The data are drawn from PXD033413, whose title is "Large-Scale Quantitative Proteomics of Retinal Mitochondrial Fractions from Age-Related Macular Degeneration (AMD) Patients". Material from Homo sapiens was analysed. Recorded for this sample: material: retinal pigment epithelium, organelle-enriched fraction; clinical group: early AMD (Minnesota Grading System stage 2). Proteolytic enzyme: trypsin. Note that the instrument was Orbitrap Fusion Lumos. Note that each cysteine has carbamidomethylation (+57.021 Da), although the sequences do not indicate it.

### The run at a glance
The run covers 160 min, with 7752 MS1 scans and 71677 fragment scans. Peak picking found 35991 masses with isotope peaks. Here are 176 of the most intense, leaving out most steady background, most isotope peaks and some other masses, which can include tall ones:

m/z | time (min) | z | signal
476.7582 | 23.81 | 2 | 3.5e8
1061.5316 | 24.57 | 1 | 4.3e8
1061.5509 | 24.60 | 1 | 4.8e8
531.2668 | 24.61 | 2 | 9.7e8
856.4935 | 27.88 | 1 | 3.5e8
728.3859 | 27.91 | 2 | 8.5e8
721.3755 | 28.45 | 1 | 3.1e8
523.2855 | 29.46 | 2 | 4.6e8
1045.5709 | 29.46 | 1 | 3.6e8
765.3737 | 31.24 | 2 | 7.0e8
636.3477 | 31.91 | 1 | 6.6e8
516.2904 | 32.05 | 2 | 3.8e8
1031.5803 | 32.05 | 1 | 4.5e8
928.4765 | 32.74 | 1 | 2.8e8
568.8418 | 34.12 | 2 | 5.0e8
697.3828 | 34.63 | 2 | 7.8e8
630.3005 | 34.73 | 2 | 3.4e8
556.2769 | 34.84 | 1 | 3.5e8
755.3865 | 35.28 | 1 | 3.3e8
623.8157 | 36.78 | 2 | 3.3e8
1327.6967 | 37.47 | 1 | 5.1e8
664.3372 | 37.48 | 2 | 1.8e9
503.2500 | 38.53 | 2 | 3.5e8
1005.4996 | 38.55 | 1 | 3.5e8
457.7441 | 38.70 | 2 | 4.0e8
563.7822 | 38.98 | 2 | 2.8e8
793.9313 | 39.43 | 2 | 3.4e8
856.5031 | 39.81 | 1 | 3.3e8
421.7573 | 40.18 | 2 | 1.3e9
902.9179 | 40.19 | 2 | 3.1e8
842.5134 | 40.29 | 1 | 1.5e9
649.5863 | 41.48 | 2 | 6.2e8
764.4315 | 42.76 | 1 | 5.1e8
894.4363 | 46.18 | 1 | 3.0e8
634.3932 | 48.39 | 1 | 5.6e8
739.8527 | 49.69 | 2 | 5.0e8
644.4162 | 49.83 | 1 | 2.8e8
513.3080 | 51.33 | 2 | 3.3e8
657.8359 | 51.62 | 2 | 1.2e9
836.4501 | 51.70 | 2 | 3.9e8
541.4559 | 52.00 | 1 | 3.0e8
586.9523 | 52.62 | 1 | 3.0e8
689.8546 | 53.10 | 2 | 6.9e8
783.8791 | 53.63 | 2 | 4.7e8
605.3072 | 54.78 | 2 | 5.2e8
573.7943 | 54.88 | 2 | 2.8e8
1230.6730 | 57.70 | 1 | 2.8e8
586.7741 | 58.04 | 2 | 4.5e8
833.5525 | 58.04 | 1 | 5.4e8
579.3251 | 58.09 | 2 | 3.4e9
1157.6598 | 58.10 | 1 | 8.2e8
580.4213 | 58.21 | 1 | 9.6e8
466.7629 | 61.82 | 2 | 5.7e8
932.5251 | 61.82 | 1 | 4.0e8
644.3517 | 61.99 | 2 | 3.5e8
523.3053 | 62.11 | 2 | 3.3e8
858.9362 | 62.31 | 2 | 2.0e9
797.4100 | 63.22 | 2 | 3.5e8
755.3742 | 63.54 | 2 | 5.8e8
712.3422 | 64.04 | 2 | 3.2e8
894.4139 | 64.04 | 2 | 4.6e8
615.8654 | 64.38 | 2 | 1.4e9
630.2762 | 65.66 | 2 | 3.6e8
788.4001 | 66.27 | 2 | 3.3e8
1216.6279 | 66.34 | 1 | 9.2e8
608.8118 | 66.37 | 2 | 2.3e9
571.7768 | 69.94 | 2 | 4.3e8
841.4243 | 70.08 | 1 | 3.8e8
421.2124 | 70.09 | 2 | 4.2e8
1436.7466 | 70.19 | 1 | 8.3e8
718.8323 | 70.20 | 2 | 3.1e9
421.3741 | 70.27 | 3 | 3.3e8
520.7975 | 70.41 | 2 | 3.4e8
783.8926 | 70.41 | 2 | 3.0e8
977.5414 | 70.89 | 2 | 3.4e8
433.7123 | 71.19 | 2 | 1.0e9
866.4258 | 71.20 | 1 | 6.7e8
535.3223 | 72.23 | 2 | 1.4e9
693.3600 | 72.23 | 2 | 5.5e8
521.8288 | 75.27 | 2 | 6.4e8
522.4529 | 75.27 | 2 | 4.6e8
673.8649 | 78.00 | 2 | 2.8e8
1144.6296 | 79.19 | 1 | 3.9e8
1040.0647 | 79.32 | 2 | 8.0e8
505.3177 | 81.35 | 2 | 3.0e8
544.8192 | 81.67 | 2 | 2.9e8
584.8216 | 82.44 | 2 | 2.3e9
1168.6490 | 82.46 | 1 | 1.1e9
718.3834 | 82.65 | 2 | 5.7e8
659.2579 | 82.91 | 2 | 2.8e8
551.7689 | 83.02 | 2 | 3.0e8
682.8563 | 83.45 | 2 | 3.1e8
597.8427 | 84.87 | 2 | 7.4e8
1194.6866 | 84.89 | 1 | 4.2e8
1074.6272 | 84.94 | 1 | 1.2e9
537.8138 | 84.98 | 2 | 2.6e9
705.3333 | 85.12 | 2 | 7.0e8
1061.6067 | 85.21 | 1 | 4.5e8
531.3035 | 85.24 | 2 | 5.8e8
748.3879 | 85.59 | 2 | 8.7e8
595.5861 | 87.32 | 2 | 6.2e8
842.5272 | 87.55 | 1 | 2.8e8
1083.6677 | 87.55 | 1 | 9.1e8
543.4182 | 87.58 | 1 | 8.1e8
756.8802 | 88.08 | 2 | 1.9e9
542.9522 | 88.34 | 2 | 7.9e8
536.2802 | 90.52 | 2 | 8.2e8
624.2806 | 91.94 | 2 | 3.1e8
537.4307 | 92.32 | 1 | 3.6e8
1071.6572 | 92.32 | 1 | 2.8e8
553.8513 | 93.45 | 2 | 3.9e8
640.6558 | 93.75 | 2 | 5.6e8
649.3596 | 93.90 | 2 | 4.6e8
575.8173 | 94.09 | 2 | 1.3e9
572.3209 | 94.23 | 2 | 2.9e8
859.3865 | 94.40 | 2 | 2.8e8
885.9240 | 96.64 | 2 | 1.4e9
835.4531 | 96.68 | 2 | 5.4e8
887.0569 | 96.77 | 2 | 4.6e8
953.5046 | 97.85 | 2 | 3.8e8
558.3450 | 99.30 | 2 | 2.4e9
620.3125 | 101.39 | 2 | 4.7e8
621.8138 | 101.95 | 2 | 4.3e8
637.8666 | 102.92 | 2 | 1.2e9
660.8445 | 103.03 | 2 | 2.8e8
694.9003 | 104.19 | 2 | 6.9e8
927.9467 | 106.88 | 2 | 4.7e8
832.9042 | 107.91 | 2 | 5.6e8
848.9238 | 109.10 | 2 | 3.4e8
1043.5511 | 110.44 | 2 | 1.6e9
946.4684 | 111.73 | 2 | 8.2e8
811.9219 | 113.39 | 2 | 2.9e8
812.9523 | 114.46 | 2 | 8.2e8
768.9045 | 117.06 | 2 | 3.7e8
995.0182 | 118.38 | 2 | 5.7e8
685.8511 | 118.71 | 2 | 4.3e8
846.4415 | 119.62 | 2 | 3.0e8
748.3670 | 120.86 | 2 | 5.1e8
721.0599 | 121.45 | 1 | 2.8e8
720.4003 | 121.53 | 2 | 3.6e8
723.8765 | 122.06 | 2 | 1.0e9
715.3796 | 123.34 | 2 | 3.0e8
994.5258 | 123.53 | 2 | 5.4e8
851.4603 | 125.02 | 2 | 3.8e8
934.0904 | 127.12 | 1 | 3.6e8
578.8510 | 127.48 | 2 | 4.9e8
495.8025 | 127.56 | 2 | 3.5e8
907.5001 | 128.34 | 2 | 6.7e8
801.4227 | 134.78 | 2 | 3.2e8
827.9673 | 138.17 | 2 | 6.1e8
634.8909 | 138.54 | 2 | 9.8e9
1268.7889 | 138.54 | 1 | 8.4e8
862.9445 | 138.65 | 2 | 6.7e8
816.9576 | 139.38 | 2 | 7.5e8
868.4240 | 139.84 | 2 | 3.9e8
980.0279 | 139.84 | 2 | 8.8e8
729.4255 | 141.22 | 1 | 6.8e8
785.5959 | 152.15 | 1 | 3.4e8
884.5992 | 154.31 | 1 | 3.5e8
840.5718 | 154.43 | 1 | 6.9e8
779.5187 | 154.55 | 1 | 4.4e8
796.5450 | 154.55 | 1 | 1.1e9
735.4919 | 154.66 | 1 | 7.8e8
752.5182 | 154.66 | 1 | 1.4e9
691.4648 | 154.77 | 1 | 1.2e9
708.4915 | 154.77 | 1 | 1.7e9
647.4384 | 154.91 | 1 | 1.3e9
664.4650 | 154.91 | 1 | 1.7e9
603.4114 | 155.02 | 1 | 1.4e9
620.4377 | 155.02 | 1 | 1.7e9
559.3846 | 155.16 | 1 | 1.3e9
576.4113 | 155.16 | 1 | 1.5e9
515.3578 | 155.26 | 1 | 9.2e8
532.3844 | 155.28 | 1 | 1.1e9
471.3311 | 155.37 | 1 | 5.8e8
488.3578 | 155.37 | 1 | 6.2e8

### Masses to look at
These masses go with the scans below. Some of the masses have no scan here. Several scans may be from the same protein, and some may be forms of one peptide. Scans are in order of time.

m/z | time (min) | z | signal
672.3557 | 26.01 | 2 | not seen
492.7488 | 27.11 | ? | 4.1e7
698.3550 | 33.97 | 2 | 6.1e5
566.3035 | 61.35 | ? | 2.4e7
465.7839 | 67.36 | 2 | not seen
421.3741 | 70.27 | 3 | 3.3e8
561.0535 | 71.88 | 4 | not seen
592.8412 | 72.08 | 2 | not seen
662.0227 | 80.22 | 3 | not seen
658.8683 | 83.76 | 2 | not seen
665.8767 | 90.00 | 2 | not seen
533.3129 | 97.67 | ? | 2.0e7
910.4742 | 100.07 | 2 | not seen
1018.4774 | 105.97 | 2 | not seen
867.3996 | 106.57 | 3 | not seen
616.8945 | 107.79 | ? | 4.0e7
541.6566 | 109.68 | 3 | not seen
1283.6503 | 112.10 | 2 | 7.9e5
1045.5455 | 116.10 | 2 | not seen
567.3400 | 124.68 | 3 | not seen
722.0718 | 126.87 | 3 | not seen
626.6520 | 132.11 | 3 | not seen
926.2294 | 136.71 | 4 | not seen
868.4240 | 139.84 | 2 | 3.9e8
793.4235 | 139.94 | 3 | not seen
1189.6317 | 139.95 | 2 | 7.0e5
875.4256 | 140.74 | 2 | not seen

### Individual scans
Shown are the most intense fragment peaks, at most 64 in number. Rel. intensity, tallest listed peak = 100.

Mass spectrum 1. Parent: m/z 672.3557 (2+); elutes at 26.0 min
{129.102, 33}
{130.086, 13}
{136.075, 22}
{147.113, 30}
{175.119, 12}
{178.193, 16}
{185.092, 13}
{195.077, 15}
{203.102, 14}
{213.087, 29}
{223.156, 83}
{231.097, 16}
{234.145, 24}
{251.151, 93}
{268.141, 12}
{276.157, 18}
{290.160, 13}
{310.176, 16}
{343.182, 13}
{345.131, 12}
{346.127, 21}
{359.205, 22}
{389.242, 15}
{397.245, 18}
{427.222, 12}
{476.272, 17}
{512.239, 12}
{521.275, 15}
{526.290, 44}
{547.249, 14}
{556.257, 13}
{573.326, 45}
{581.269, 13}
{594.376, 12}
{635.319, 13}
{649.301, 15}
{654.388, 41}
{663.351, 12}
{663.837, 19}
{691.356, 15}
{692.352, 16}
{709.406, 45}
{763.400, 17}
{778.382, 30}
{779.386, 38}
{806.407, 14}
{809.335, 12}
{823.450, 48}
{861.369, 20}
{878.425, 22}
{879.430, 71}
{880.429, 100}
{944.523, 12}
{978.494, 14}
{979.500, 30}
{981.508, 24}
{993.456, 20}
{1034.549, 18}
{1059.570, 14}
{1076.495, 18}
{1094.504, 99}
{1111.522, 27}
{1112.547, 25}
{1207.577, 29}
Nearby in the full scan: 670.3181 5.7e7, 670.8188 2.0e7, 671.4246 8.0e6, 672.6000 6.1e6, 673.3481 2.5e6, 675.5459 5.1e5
Potential peptides:
1. QRPVIDNPNYK (99%)
Source protein: Calnexin (CANX, P27824)
Ions assigned: y1-H2O 129.102, y1-NH3 130.086, immonium Y 136.075, y1 147.113, b2-NH3 268.141, y2 310.176, y4 521.275, b5 594.376, y5 635.319, prec-H2O++ 663.351, prec-NH3++ 663.837, b6 709.406, b7-NH3 806.407, b7 823.450, b9 1034.549, y9 1059.570

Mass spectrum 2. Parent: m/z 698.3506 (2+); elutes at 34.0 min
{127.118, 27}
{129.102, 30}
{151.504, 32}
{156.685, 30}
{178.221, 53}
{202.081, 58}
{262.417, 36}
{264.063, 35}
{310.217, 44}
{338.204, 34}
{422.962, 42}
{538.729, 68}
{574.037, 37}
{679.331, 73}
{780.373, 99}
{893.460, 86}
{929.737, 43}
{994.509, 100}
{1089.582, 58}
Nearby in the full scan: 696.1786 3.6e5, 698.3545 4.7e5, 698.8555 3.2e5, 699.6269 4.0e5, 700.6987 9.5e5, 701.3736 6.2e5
Potential peptides:
1. NSSLTLTGETSSAK (90%)
Source protein: Intraflagellar transport protein 43 homolog (IFT43, Q96FT9)
Ions assigned: y1-H2O 129.102, b2 202.081, y7 679.331, y8 780.373, y9 893.460, y10 994.509, y11-H2O 1089.582

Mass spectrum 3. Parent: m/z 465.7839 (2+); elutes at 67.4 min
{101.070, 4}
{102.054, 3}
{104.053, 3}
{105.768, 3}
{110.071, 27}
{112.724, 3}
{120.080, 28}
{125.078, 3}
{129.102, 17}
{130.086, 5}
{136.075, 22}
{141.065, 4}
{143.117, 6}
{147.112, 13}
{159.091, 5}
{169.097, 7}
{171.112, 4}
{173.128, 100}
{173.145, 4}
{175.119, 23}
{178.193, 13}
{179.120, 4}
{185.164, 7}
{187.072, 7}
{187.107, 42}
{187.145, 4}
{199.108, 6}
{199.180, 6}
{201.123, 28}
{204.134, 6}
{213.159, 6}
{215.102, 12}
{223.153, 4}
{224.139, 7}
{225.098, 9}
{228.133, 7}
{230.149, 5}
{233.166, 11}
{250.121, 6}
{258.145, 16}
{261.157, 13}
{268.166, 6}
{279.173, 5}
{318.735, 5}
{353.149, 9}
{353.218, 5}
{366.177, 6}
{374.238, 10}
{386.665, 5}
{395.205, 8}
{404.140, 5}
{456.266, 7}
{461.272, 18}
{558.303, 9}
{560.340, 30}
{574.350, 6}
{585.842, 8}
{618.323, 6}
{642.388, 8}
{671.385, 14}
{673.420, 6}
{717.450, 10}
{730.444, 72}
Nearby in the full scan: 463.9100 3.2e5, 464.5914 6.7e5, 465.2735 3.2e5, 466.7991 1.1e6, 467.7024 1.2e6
Potential peptides:
1. SLGLVSLGGK (99%)
Source protein: Serpin H1 (SERPINH1, P50454)
Ions assigned: y1-H2O 129.102, y1-NH3 130.086, int(LG-CO) 143.117, y1 147.112, int(LG) 171.112, a2 173.128, int(LV-CO) 185.164, y2-NH3 187.107, b2 201.123, y2 204.134, int(LV) 213.159, int(LGG) 228.133, a3 230.149, b3 258.145, y3 261.157, b4-H2O 353.218, y4 374.238, y5 461.272, y6 560.340, y7 673.420, y8 730.444

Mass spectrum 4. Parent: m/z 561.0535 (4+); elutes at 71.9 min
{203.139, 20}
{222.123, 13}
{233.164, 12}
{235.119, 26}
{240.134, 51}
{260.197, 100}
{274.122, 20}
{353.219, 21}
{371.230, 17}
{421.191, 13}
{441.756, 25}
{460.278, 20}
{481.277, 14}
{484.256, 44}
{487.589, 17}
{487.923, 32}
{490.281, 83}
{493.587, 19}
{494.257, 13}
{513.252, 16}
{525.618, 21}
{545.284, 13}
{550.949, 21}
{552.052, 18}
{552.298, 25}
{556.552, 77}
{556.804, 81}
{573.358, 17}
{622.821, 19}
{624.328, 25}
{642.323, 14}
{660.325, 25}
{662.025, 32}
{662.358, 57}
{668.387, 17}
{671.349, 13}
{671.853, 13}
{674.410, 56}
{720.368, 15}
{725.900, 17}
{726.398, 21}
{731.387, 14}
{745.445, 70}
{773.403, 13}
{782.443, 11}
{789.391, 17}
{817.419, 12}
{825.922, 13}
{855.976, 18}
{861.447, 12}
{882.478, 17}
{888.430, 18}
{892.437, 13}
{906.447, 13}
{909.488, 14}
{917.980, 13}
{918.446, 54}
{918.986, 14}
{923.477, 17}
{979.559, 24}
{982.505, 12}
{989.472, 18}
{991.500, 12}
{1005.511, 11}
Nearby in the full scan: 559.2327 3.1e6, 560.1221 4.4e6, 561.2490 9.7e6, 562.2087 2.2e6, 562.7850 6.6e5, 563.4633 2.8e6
Potential peptides:
1. EKLCFLDKVEPHATIAEIK (99%)
Source protein: Very-long-chain enoyl-CoA reductase (TECR, Q9NZ01)
Ions assigned: int(PH) 235.119, b2-H2O 240.134, y2 260.197, int(LC) 274.122, b3-H2O 353.219, b3 371.230, int(LCF) 421.191, y8++ 441.756, y4 460.278, y9-H2O++ 481.277, y9++ 490.281, b4-H2O 513.252, prec-H2O++++ 556.552, prec-NH3++++ 556.804, y5 573.358, b10-H2O++ 622.821, y16+++ 624.328, y17+++ 662.025, y17+++ 13C 662.358, y12++ 668.387, b11-H2O++ 671.349, b11-H2O++ 13C 671.853, y6 674.410, y13++ 725.900, y13++ 13C 726.398, y7 745.445, b6-H2O 773.403, y14++ 782.443, b14-H2O++ 825.922, y15++ 855.976, b7-H2O 888.430, b7 906.447, b16-H2O++ 917.980, y9 979.559, b17-H2O++ 982.505, b17++ 991.500

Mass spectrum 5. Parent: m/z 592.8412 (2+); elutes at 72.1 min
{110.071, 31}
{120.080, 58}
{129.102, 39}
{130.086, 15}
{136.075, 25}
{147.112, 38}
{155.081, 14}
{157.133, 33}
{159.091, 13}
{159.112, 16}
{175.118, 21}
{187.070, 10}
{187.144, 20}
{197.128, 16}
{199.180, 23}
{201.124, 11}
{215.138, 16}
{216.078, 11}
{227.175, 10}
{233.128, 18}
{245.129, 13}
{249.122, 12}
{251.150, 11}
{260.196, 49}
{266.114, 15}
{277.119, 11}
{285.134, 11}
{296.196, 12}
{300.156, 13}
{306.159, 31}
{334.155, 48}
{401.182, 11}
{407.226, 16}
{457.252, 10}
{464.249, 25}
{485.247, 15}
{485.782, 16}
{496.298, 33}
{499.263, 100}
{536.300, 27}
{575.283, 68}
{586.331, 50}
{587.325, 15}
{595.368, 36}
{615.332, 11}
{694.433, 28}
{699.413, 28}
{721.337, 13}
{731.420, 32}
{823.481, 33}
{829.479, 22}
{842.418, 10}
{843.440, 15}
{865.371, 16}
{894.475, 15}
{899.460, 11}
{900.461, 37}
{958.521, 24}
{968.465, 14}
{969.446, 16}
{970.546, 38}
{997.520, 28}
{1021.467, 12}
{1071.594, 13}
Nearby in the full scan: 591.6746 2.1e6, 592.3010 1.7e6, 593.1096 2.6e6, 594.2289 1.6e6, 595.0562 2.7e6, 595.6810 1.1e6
Potential peptides:
1. LTFEVVHLAR (99%)
Source protein: Inositol 1,4,5-trisphosphate-gated calcium channel ITPR2 (ITPR2, Q14571)
Ions assigned: immonium H 110.071, immonium F 120.080, y1 175.118, a2 187.144, b2-H2O 197.128, b2 215.138, y8++ 485.782, y4 496.298, y9++ 536.300, y5 595.368, y6 694.433, y7 823.481, y8 970.546, y9 1071.594

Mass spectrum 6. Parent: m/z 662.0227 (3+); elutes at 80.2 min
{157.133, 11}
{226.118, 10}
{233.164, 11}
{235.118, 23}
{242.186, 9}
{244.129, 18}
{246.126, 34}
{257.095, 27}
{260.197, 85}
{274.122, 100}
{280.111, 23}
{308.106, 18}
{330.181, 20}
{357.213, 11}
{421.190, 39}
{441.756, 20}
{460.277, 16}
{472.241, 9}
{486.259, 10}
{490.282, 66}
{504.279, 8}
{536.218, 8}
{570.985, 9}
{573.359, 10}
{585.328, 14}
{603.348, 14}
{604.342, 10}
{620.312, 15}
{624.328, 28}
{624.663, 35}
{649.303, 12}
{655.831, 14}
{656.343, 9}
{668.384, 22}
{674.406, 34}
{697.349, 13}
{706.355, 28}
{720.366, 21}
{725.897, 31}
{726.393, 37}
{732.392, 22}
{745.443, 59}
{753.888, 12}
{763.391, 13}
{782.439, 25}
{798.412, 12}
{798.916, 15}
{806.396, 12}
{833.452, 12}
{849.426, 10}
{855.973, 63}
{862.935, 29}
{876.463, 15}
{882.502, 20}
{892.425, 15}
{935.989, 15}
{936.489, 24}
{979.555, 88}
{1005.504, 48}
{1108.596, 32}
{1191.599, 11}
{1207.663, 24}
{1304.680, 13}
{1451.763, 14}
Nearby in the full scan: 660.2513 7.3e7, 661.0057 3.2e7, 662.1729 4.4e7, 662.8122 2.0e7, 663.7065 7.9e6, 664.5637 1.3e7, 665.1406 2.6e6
Against scan 4, the neutral mass is about 257.14 Da lighter. Shared peaks include scan 4's y8++, y9, y9++, y12++, y13++, y14++, y15++ and y16+++. Moved by the same mass, divided by the ion's charge: scan 4's b7 to 649.303 (b5 here), b17++ to 862.935 (b15++ here).
Potential peptides:
1. LCFLDKVEPHATIAEIK (99%)
Source protein: Very-long-chain enoyl-CoA reductase (TECR, Q9NZ01)
Ions assigned: int(PH) 235.118, y2-H2O 242.186, int(DK) 244.129, a2 246.126, y2 260.197, b2 274.122, int(CF-CO) 280.111, int(CF) 308.106, int(LDK) 357.213, b3 421.190, y8++ 441.756, y4 460.277, int(DKVE) 472.241, y9++ 490.282, int(FLDK) 504.279, int(CFLD) 536.218, y15+++ 570.985, y5 573.359, y11++ 604.342, b10++ 620.312, y16+++ 624.328, y16+++ 13C 624.663, b5 649.303, b11++ 655.831, prec-NH3+++ 656.343, y12++ 668.384, y6 674.406, b12-H2O++ 697.349, b12++ 706.355, y13++ 725.897, y13++ 13C 726.393, y7 745.443, b13-H2O++ 753.888, y14++ 782.439, b14++ 798.412, b14++ 13C 798.916, y15++ 855.973, b15++ 862.935, b7 876.463, y8 882.502, y16++ 935.989, y16++ 13C 936.489, y9 979.555, b8 1005.504, y10 1108.596, y11 1207.663

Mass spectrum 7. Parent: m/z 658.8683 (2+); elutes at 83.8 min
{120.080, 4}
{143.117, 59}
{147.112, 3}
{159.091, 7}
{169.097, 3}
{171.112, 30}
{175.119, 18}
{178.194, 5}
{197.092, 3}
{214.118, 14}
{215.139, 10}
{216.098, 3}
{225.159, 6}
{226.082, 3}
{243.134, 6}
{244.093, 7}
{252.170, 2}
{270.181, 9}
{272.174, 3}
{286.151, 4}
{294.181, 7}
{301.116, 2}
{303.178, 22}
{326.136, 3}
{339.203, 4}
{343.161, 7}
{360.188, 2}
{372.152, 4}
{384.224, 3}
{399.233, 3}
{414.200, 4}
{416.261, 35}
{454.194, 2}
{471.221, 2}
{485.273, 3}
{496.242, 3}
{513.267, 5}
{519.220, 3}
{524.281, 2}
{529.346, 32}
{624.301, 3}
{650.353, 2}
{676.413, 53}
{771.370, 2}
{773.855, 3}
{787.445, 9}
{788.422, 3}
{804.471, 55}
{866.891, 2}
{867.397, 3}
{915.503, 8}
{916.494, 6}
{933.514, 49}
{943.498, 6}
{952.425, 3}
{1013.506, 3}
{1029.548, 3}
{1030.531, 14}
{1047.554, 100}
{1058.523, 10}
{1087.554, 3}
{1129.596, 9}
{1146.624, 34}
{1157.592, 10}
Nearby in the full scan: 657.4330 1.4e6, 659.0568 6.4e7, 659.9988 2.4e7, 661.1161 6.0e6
Potential peptides:
1. GIVNEQFLLQR (99%)
Source protein: Very long-chain specific acyl-CoA dehydrogenase, mitochondrial (ACADVL, P49748)
Ions assigned: immonium F 120.080, a2 143.117, b2 171.112, y1 175.119, int(VN) 214.118, int(NE-CO) 216.098, int(NE-H2O) 226.082, int(NE) 244.093, b3-H2O 252.170, b3 270.181, y2-NH3 286.151, y2 303.178, int(VNE) 343.161, int(NEQ) 372.152, b4 384.224, y3-NH3 399.233, y3 416.261, int(VNEQ) 471.221, a5 485.273, b5-NH3 496.242, b5 513.267, int(NEQF) 519.220, y8++ 524.281, y4 529.346, b6-NH3 624.301, prec-NH3++ 650.353, y5 676.413, b7-NH3 771.370, y6-NH3 787.445, y6 804.471, y7-H2O 915.503, y7-NH3 916.494, y7 933.514, y8-H2O 1029.548, y8-NH3 1030.531, y8 1047.554, y9-NH3 1129.596, y9 1146.624

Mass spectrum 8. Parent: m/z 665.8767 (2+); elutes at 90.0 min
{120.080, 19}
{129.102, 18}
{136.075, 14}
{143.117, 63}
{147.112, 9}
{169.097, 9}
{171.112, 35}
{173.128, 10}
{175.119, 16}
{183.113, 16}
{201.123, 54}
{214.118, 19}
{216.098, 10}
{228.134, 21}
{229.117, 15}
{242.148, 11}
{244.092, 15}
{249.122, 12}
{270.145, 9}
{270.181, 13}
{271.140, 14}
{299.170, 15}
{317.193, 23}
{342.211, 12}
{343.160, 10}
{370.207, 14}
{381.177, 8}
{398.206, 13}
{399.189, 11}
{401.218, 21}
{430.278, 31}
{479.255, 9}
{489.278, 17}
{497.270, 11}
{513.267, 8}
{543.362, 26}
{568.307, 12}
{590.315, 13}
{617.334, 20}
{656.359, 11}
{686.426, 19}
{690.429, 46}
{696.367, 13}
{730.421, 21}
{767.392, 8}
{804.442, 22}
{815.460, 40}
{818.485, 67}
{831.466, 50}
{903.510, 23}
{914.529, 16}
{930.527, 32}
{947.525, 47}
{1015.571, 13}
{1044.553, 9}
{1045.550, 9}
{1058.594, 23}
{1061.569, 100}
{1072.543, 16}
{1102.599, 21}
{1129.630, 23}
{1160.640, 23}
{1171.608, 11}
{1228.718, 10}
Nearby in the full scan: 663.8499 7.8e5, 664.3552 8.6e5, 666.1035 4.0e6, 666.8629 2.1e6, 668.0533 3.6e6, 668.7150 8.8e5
Potential peptides:
1. GIVNEQFLLQR[+14.0157] (40%)
2. anything else (60%)
Source protein: Very long-chain specific acyl-CoA dehydrogenase, mitochondrial (ACADVL, P49748), if the peptide is right
Ions assigned: immonium F 120.080, a2 143.117, b2 171.112, b3 270.181, y2 317.193, int(VNE) 343.160, y3 430.278, b5 513.267, y4 543.362, y5 690.429, y6 818.485, y7 947.525, y8-NH3 1044.553, y8-NH3 13C 1045.550, y8 1061.569, y9 1160.640

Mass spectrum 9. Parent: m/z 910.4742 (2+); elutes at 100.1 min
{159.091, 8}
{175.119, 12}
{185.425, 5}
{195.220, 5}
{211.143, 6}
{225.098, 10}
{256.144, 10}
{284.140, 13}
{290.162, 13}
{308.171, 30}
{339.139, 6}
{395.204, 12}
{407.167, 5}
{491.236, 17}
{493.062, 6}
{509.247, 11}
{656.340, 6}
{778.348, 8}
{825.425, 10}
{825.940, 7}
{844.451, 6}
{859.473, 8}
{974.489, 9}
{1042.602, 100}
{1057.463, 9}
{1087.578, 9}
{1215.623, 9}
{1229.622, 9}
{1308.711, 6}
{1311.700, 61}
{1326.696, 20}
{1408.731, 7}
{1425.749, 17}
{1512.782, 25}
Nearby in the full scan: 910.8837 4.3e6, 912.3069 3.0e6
Potential peptides:
1. AVHSNPGDPALWSLLSR (90%)
Source protein: Superkiller complex protein 3 (SKIC3, Q6PGP7)
Ions assigned: immonium W 159.091, y1 175.119, int(HS) 225.098, b3-H2O 290.162, b3 308.171, int(HSN) 339.139, b4 395.204, b5-H2O 491.236, b5 509.247, b8 778.348, y15++ 825.425, y9 1042.602, y12 1311.700, y13-NH3 1408.731, y13 1425.749, y14 1512.782

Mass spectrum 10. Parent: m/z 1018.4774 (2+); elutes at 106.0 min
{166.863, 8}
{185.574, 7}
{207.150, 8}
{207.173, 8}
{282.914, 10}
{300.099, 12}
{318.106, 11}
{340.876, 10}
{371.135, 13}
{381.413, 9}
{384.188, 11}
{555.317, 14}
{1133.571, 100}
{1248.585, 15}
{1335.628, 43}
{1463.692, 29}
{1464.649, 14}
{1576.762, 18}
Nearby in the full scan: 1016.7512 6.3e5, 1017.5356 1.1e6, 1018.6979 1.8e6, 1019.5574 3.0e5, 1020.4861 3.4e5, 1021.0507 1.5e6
Potential peptides:
1. EGMAALQSDPWQQE[+14.0157]LYR (30%)
2. EGMAALQSDPWQQELYR[+14.0157] (10%)
3. anything else (60%)
Source protein: Very long-chain specific acyl-CoA dehydrogenase, mitochondrial (ACADVL, P49748), if the peptide is right
Ions assigned, taking the likeliest candidate: b3-H2O 300.099, b3 318.106, b4-H2O 371.135, y8 1133.571, y9 1248.585, y10 1335.628, y11 1463.692, y12 1576.762

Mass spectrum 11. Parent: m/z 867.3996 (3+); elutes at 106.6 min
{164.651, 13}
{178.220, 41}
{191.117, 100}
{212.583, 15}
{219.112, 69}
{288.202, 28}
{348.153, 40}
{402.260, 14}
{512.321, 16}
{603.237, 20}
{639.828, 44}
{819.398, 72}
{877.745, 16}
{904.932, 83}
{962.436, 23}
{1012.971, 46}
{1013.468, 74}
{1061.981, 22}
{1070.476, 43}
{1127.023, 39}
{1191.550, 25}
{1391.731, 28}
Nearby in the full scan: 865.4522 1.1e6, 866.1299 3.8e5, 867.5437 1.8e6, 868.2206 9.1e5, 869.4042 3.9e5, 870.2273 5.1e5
Potential peptides:
1. AFELDTDGNPFDQDIYGREELR (90%)
Source protein: Serpin H1 (SERPINH1, P50454)
Ions assigned: a2 191.117, b2 219.112, y2 288.202, b3 348.153, int(PFDQD) 603.237, y10++ 639.828, y13++ 819.398, y15++ 904.932, y16++ 962.436, y17++ 1012.971, y17++ 13C 1013.468, y18-NH3++ 1061.981, y18++ 1070.476, y19++ 1127.023, y20++ 1191.550

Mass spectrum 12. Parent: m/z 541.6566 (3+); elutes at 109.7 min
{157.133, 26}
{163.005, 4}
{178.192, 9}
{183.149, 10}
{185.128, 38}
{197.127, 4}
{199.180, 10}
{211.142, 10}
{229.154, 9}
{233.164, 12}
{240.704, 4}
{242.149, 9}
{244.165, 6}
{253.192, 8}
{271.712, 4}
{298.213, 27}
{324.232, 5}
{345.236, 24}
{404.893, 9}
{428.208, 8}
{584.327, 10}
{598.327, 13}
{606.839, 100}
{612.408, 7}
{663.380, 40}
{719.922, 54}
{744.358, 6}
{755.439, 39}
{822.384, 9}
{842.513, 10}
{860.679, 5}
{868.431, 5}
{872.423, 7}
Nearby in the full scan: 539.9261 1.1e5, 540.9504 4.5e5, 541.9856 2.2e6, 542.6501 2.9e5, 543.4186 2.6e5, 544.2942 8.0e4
Potential peptides:
1. IALLPLLQAETDR[+14.0157]R (35%)
2. anything else (65%)
Source protein: NADH dehydrogenase [ubiquinone] 1 alpha subcomplex subunit 13 (NDUFA13, Q9P0J0), if the peptide is right
Ions assigned: a2 157.133, int(LP-CO) 183.149, b2 185.128, int(LP) 211.142, int(LQ) 242.149, b3 298.213, y2 345.236, y10-NH3++ 598.327, y10++ 606.839, y11++ 663.380, y12++ 719.922, y6-NH3 744.358, y13++ 755.439, y7-NH3 872.423

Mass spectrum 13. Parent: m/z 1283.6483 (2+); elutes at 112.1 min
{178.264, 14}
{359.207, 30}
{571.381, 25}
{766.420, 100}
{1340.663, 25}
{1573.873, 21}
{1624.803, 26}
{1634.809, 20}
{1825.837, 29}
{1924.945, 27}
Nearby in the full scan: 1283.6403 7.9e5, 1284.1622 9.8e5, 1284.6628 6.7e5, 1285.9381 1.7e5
Potential peptides:
1. LVDQSVVNSGNLLNDMTPPVNPSR (60%)
2. anything else (40%)
Source protein: Calnexin (CANX, P27824), if the peptide is right
Ions assigned: y3 359.207, y7 766.420, y12 1340.663, y15 1624.803, y18 1924.945

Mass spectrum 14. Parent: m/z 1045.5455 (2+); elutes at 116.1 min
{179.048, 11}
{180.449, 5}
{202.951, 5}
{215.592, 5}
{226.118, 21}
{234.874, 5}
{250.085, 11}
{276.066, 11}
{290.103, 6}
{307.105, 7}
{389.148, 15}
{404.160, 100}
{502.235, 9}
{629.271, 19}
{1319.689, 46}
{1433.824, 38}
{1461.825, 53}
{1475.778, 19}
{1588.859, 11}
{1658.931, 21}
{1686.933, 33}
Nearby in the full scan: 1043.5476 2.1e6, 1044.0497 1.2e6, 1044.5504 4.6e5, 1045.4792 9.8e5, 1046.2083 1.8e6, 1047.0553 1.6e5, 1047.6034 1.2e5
Potential peptides:
1. LCDLLGVPRPQLVPQPGAC (99%)
Source protein: Tubulin-specific chaperone D (TBCD, Q9BTW9)
Ions assigned: y1 179.048, int(PQ) 226.118, y2 250.085, int(CD) 276.066, y3 307.105, b3 389.148, y4 404.160, b4 502.235, y6 629.271, y12 1319.689, a13 1433.824, b13 1461.825, y14 1475.778, y15 1588.859, a15 1658.931, b15 1686.933

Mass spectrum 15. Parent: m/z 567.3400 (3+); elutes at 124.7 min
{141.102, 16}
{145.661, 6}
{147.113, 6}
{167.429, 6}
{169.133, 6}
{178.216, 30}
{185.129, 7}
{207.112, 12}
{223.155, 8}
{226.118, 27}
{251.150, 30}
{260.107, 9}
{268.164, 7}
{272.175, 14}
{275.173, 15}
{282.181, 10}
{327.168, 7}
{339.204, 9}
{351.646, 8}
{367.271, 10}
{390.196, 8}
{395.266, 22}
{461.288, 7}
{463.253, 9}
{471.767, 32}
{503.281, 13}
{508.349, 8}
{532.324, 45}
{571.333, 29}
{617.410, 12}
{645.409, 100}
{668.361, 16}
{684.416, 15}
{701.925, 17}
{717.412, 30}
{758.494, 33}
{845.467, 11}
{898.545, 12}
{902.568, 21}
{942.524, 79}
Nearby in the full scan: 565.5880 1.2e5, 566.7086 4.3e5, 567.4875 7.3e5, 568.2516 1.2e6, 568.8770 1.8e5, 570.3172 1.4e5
Potential peptides:
1. HLPLALLPQTLLDQK (99%)
Source protein: Sulfotransferase 1A1 (SULT1A1, P50225) (or a close relative)
Ions assigned: y1 147.113, int(LA) 185.129, a2 223.155, int(PQ) 226.118, b2 251.150, y2 275.173, int(PLA) 282.181, int(PQT) 327.168, int(LPQ) 339.204, y3 390.196, int(LPLA) 395.266, b4 461.288, y8-NH3++ 463.253, y8++ 471.767, y4 503.281, int(PLALL) 508.349, b5 532.324, a6 617.410, b6 645.409, int(PQTLLD) 668.361, y6 717.412, b7 758.494, y7 845.467, y8 942.524

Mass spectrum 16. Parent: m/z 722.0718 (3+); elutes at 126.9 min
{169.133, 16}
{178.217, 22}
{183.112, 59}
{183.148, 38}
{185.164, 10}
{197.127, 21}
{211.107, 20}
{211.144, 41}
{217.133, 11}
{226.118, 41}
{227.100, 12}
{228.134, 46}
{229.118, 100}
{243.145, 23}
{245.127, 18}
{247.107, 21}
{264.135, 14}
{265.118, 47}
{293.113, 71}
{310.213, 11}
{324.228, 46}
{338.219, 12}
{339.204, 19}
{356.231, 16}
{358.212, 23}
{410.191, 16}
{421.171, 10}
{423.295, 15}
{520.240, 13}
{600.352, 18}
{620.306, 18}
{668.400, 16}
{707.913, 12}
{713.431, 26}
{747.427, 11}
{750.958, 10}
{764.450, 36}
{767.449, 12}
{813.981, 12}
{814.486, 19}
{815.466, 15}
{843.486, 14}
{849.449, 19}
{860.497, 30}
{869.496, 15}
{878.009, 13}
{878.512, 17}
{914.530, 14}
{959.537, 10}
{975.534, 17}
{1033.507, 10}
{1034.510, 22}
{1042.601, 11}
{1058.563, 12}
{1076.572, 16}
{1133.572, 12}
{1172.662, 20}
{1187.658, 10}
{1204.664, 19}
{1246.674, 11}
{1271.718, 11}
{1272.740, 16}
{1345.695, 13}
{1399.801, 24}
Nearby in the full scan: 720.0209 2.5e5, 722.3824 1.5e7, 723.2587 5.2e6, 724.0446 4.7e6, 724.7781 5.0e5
Potential peptides:
1. LNKPFLFDTKPLIVQYEV (99%)
Source protein: Calnexin (CANX, P27824)
Ions assigned: b2-NH3 211.107, b2 228.134, y2-H2O 229.118, int(PLI) 324.228, b3-H2O 338.219, b3-NH3 339.204, b3 356.231, int(PFL) 358.212, y3 410.191, int(QYE) 421.171, int(PLIV) 423.295, y4-H2O 520.240, b5 600.352, int(PFLFD) 620.306, b12++ 707.913, b6 713.431, b13++ 764.450, b14++ 813.981, b14++ 13C 814.486, b7-NH3 843.486, b7 860.497, b15-NH3++ 869.496, b15++ 878.009, b15++ 13C 878.512, b16++ 959.537, b8 975.534, b9-H2O 1058.563, b9 1076.572, y10-NH3 1172.662, b10-NH3 1187.658, b10 1204.664

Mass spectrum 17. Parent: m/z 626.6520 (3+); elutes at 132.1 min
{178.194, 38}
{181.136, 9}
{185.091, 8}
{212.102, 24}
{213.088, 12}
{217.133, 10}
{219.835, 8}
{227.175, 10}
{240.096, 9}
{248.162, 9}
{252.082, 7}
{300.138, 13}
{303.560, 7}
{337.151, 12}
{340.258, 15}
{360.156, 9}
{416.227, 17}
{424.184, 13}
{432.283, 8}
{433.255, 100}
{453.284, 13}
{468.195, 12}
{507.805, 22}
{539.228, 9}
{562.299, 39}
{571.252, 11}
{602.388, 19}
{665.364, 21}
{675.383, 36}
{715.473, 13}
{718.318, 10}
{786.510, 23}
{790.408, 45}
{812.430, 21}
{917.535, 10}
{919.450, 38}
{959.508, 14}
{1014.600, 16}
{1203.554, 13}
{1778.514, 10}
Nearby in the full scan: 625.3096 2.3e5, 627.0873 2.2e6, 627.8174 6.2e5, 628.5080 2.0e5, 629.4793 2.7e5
Potential peptides:
1. KIPNPDFFEDLEPFR[+14.0157] (85%)
2. anything else (15%)
Source protein: Calnexin (CANX, P27824)
Ions assigned: int(PD-CO) 185.091, int(PN) 212.102, int(PD) 213.088, y3++ 217.133, int(PDF) 360.156, y3-NH3 416.227, int(FFE) 424.184, y3 433.255, b4 453.284, y4 562.299, int(PNPDF) 571.252, b6 665.364, y5 675.383, int(PNPDFF) 718.318, y6 790.408, b7 812.430, y7 919.450, b8 959.508, b10 1203.554

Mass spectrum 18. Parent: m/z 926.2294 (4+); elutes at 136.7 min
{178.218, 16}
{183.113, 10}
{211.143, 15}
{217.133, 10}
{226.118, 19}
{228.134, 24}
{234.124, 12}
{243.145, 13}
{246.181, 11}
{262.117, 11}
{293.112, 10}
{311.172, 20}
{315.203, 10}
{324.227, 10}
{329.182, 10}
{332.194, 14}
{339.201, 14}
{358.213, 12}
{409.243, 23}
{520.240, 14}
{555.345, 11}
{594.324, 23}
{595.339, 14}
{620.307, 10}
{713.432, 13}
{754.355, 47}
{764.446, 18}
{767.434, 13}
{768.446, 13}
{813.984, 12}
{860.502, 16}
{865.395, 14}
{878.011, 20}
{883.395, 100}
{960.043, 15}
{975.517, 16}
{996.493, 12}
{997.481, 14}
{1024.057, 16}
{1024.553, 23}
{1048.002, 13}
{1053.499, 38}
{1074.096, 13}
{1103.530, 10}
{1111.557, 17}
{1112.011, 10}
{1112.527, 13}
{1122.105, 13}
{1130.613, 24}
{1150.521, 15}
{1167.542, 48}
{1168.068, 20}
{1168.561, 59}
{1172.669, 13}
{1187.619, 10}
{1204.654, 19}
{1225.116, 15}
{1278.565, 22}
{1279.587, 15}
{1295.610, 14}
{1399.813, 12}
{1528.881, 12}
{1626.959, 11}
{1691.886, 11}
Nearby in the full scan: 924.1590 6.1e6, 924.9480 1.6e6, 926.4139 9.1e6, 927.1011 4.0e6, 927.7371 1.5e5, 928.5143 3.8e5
Compared with scan 16, the neutral mass is about 1537.69 Da heavier. Shared peaks include scan 16's b2, b6, b7, b8, b10, b13++, b14++ and b15++.
Potential peptides:
1. LNKPFLFDTKPLIVQYEVNFQNGIECGGAYVK (99%)
Source protein: Calnexin (CANX, P27824)
Ions assigned: int(PL) 211.143, b2 228.134, int(NF-CO) 234.124, int(NK) 243.145, y2 246.181, int(NF) 262.117, int(YE) 293.112, int(PLI) 324.227, b3-NH3 339.201, int(PFL) 358.213, y3 409.243, int(VQYE) 520.240, y6 594.324, int(PFLFD) 620.307, b6 713.432, y7 754.355, b13++ 764.446, b14++ 813.984, b7 860.502, y8-H2O 865.395, b15++ 878.011, y8 883.395, b8 975.517, y9 996.493, b17++ 1024.057, b17++ 13C 1024.553, y10 1053.499, b19-NH3++ 1122.105, b19++ 1130.613, y11-NH3 1150.521, y11 1167.542, b10 1204.654, y12-NH3 1278.565, y12 1295.610, b14 1626.959

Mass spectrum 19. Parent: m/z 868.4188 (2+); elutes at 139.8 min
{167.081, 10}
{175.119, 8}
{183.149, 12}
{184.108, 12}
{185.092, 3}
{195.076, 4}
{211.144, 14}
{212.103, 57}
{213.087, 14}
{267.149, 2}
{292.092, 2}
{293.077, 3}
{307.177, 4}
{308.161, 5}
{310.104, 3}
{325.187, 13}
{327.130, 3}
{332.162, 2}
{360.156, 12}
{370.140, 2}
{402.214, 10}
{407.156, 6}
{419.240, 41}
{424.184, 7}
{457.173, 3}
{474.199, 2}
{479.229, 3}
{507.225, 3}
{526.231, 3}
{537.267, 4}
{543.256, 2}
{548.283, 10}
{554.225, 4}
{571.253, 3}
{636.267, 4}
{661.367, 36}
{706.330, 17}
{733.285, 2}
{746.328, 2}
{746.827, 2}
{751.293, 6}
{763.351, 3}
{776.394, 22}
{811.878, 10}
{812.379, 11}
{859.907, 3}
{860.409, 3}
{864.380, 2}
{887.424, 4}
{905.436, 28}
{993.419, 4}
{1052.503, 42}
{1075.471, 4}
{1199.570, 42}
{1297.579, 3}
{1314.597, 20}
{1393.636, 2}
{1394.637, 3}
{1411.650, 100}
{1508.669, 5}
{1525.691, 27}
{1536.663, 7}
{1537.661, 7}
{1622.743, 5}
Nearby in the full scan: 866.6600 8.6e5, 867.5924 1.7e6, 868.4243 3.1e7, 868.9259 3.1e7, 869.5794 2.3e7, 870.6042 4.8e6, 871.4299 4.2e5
Potential peptides:
1. IPNPDFFEDLEPFR (99%)
Source protein: Calnexin (CANX, P27824)
Ions assigned: y1 175.119, a2 183.149, int(PN-CO) 184.108, int(PD-CO) 185.092, b2 211.144, int(PN) 212.103, int(PD) 213.087, b3-H2O 307.177, b3-NH3 308.161, b3 325.187, int(NPD) 327.130, int(PDF) 360.156, y3-NH3 402.214, y3 419.240, int(FFE) 424.184, int(NPDF) 474.199, int(PDFF) 507.225, b5 537.267, y4 548.283, int(PNPDF) 571.253, int(PDFFE) 636.267, y5 661.367, y11++ 706.330, int(PDFFED) 751.293, y12++ 763.351, y6 776.394, y13++ 811.878, y13++ 13C 812.379, prec-NH3++ 859.907, prec-NH3++ 13C 860.409, y7-H2O 887.424, y7 905.436, y8 1052.503, b9 1075.471, y9 1199.570, y10-NH3 1297.579, y10 1314.597, y11-H2O 1393.636, y11-NH3 1394.637, y11 1411.650, y12-NH3 1508.669, y12 1525.691, y13 1622.743

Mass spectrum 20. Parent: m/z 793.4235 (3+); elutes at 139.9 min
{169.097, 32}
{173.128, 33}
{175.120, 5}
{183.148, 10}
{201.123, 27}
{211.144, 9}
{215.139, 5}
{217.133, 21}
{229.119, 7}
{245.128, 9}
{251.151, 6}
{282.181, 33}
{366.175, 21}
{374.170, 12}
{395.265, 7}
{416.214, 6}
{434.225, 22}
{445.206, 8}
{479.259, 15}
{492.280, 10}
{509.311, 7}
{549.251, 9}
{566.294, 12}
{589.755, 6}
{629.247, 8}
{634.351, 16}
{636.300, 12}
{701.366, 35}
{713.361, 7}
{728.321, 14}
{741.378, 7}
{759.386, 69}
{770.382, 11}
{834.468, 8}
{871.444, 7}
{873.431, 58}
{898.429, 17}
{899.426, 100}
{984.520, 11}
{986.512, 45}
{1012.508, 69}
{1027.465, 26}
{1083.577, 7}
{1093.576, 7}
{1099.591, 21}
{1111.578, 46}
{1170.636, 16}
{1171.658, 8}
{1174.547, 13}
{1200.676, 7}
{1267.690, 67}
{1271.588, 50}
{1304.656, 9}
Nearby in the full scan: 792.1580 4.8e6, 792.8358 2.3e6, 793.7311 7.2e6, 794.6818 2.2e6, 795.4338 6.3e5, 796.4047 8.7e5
Potential peptides:
1. IDHLSFGELVPAIINPLDGTEK (99%)
Source protein: Endoplasmic reticulum-Golgi intermediate compartment protein 2 (ERGIC2, Q96RQ1)
Ions assigned: int(PA) 169.097, int(PL-CO) 183.148, a2 201.123, int(PL) 211.144, b2 229.119, int(HL) 251.151, int(PAI) 282.181, b3 366.175, int(PAII) 395.265, y4-H2O 416.214, y4 434.225, b4 479.259, int(PAIIN) 509.311, y5 549.251, b5 566.294, y12++ 634.351, b6 713.361, y7-H2O 741.378, y7 759.386, b7 770.382, y8 873.431, b8 899.426, a9 984.520, y9 986.512, b9 1012.508, a10 1083.577, b10-H2O 1093.576, y10 1099.591, b10 1111.578, y11 1170.636, y12 1267.690
Apparently also in the isolation window: SILPFEAVVCMYR (2+, m/z 792.90): y1 175.120, y5 728.321, y7 898.429, y8 1027.465, y10 1271.588

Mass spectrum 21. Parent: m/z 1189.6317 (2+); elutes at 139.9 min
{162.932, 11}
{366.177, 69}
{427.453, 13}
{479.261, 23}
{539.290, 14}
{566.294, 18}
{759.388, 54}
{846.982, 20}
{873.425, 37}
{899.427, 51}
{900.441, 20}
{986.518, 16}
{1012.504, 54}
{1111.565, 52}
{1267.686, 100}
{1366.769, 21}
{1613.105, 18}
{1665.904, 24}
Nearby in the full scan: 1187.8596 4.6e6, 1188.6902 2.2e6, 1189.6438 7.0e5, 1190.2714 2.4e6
The same neutral mass as scan 20, in a different charge state and at about the same time. Recurring here: scan 20's b5, b8, b9, b10, y7, y8, y9 and y12.
Potential peptides:
1. IDHLSFGELVPAIINPLDGTEK (90%)
Source protein: Endoplasmic reticulum-Golgi intermediate compartment protein 2 (ERGIC2, Q96RQ1)
Ions assigned: b3 366.177, b4 479.261, b5 566.294, y7 759.388, y8 873.425, b8 899.427, y9 986.518, b9 1012.504, b10 1111.565, y12 1267.686, y13 1366.769, y16 1665.904

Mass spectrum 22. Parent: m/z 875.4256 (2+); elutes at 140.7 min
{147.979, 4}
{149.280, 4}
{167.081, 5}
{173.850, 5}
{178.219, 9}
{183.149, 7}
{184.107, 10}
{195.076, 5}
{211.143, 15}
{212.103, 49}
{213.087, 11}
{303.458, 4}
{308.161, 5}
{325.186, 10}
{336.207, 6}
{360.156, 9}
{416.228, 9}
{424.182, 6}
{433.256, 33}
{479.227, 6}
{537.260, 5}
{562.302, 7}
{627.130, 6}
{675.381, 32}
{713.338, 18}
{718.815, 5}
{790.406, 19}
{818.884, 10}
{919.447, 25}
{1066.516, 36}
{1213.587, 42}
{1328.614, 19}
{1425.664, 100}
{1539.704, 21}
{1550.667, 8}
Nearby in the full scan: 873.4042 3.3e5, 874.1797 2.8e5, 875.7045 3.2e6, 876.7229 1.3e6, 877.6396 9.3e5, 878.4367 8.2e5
Relative to scan 19, the neutral mass is about 14.01 Da heavier. Recurring here: scan 19's b2, b3 and b5. Shifted by that mass: that scan's y3 to 433.256, y4 to 562.302, y5 to 675.381, y6 to 790.406, y7 to 919.447.
Potential peptides:
1. IPNPDFFEDLEPFR[+14.0157] (85%)
2. anything else (15%)
Source protein: Calnexin (CANX, P27824)
Ions assigned: a2 183.149, int(PN-CO) 184.107, b2 211.143, int(PN) 212.103, int(PD) 213.087, b3-NH3 308.161, b3 325.186, int(PDF) 360.156, y3-NH3 416.228, int(FFE) 424.182, y3 433.256, b5 537.260, y4 562.302, y5 675.381, y11++ 713.338, y6 790.406, y13++ 818.884, y7 919.447, y8 1066.516, y9 1213.587, y10 1328.614, y11 1425.664, y12 1539.704

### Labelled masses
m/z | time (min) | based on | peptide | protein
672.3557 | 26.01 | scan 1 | QRPVIDNPNYK | CANX
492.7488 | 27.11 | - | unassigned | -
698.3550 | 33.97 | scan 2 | NSSLTLTGETSSAK | IFT43
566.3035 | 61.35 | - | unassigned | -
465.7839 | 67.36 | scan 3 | SLGLVSLGGK | SERPINH1
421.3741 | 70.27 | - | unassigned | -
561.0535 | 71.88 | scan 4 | EKLCFLDKVEPHATIAEIK | TECR
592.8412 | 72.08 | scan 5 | LTFEVVHLAR | ITPR2
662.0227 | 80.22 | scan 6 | LCFLDKVEPHATIAEIK | TECR
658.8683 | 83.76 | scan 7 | GIVNEQFLLQR | ACADVL
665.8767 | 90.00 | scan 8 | GIVNEQFLLQR[+14.0157] (only a guess) | ACADVL, if the peptide is right
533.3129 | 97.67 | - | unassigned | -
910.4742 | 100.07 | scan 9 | AVHSNPGDPALWSLLSR | SKIC3
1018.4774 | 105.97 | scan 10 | EGMAALQSDPWQQE[+14.0157]LYR (only a guess) | ACADVL, if the peptide is right
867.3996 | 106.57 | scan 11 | AFELDTDGNPFDQDIYGREELR | SERPINH1
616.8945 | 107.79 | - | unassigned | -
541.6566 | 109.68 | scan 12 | IALLPLLQAETDR[+14.0157]R (only a guess) | NDUFA13, if the peptide is right
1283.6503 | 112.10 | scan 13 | LVDQSVVNSGNLLNDMTPPVNPSR (uncertain) | CANX, if the peptide is right
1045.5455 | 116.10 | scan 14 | LCDLLGVPRPQLVPQPGAC | TBCD
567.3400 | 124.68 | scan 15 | HLPLALLPQTLLDQK | SULT1A1 (or a close relative)
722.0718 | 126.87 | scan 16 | LNKPFLFDTKPLIVQYEV | CANX
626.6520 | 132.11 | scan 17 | KIPNPDFFEDLEPFR[+14.0157] | CANX
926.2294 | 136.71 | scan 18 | LNKPFLFDTKPLIVQYEVNFQNGIECGGAYVK | CANX
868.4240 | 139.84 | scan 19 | IPNPDFFEDLEPFR | CANX
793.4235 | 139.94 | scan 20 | IDHLSFGELVPAIINPLDGTEK | ERGIC2
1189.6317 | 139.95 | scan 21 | IDHLSFGELVPAIINPLDGTEK | ERGIC2
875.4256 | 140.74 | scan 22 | IPNPDFFEDLEPFR[+14.0157] | CANX

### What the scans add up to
- Scans 1, 16, 17, 18, 19 and 22: 5 peptides of Calnexin (CANX, P27824). These scans cover residues 135-166, 370-380 and 401-415 of its 592 residues. Scan 13 may belong here too.
- Scans 3 and 11: 2 peptides of Serpin H1 (SERPINH1, P50454). These scans cover residues 77-86 and 356-377 of its 418 residues.
- Scans 4 and 6: 2 peptides of Very-long-chain enoyl-CoA reductase (TECR, Q9NZ01). These scans cover residues 15-33 of its 308 residues.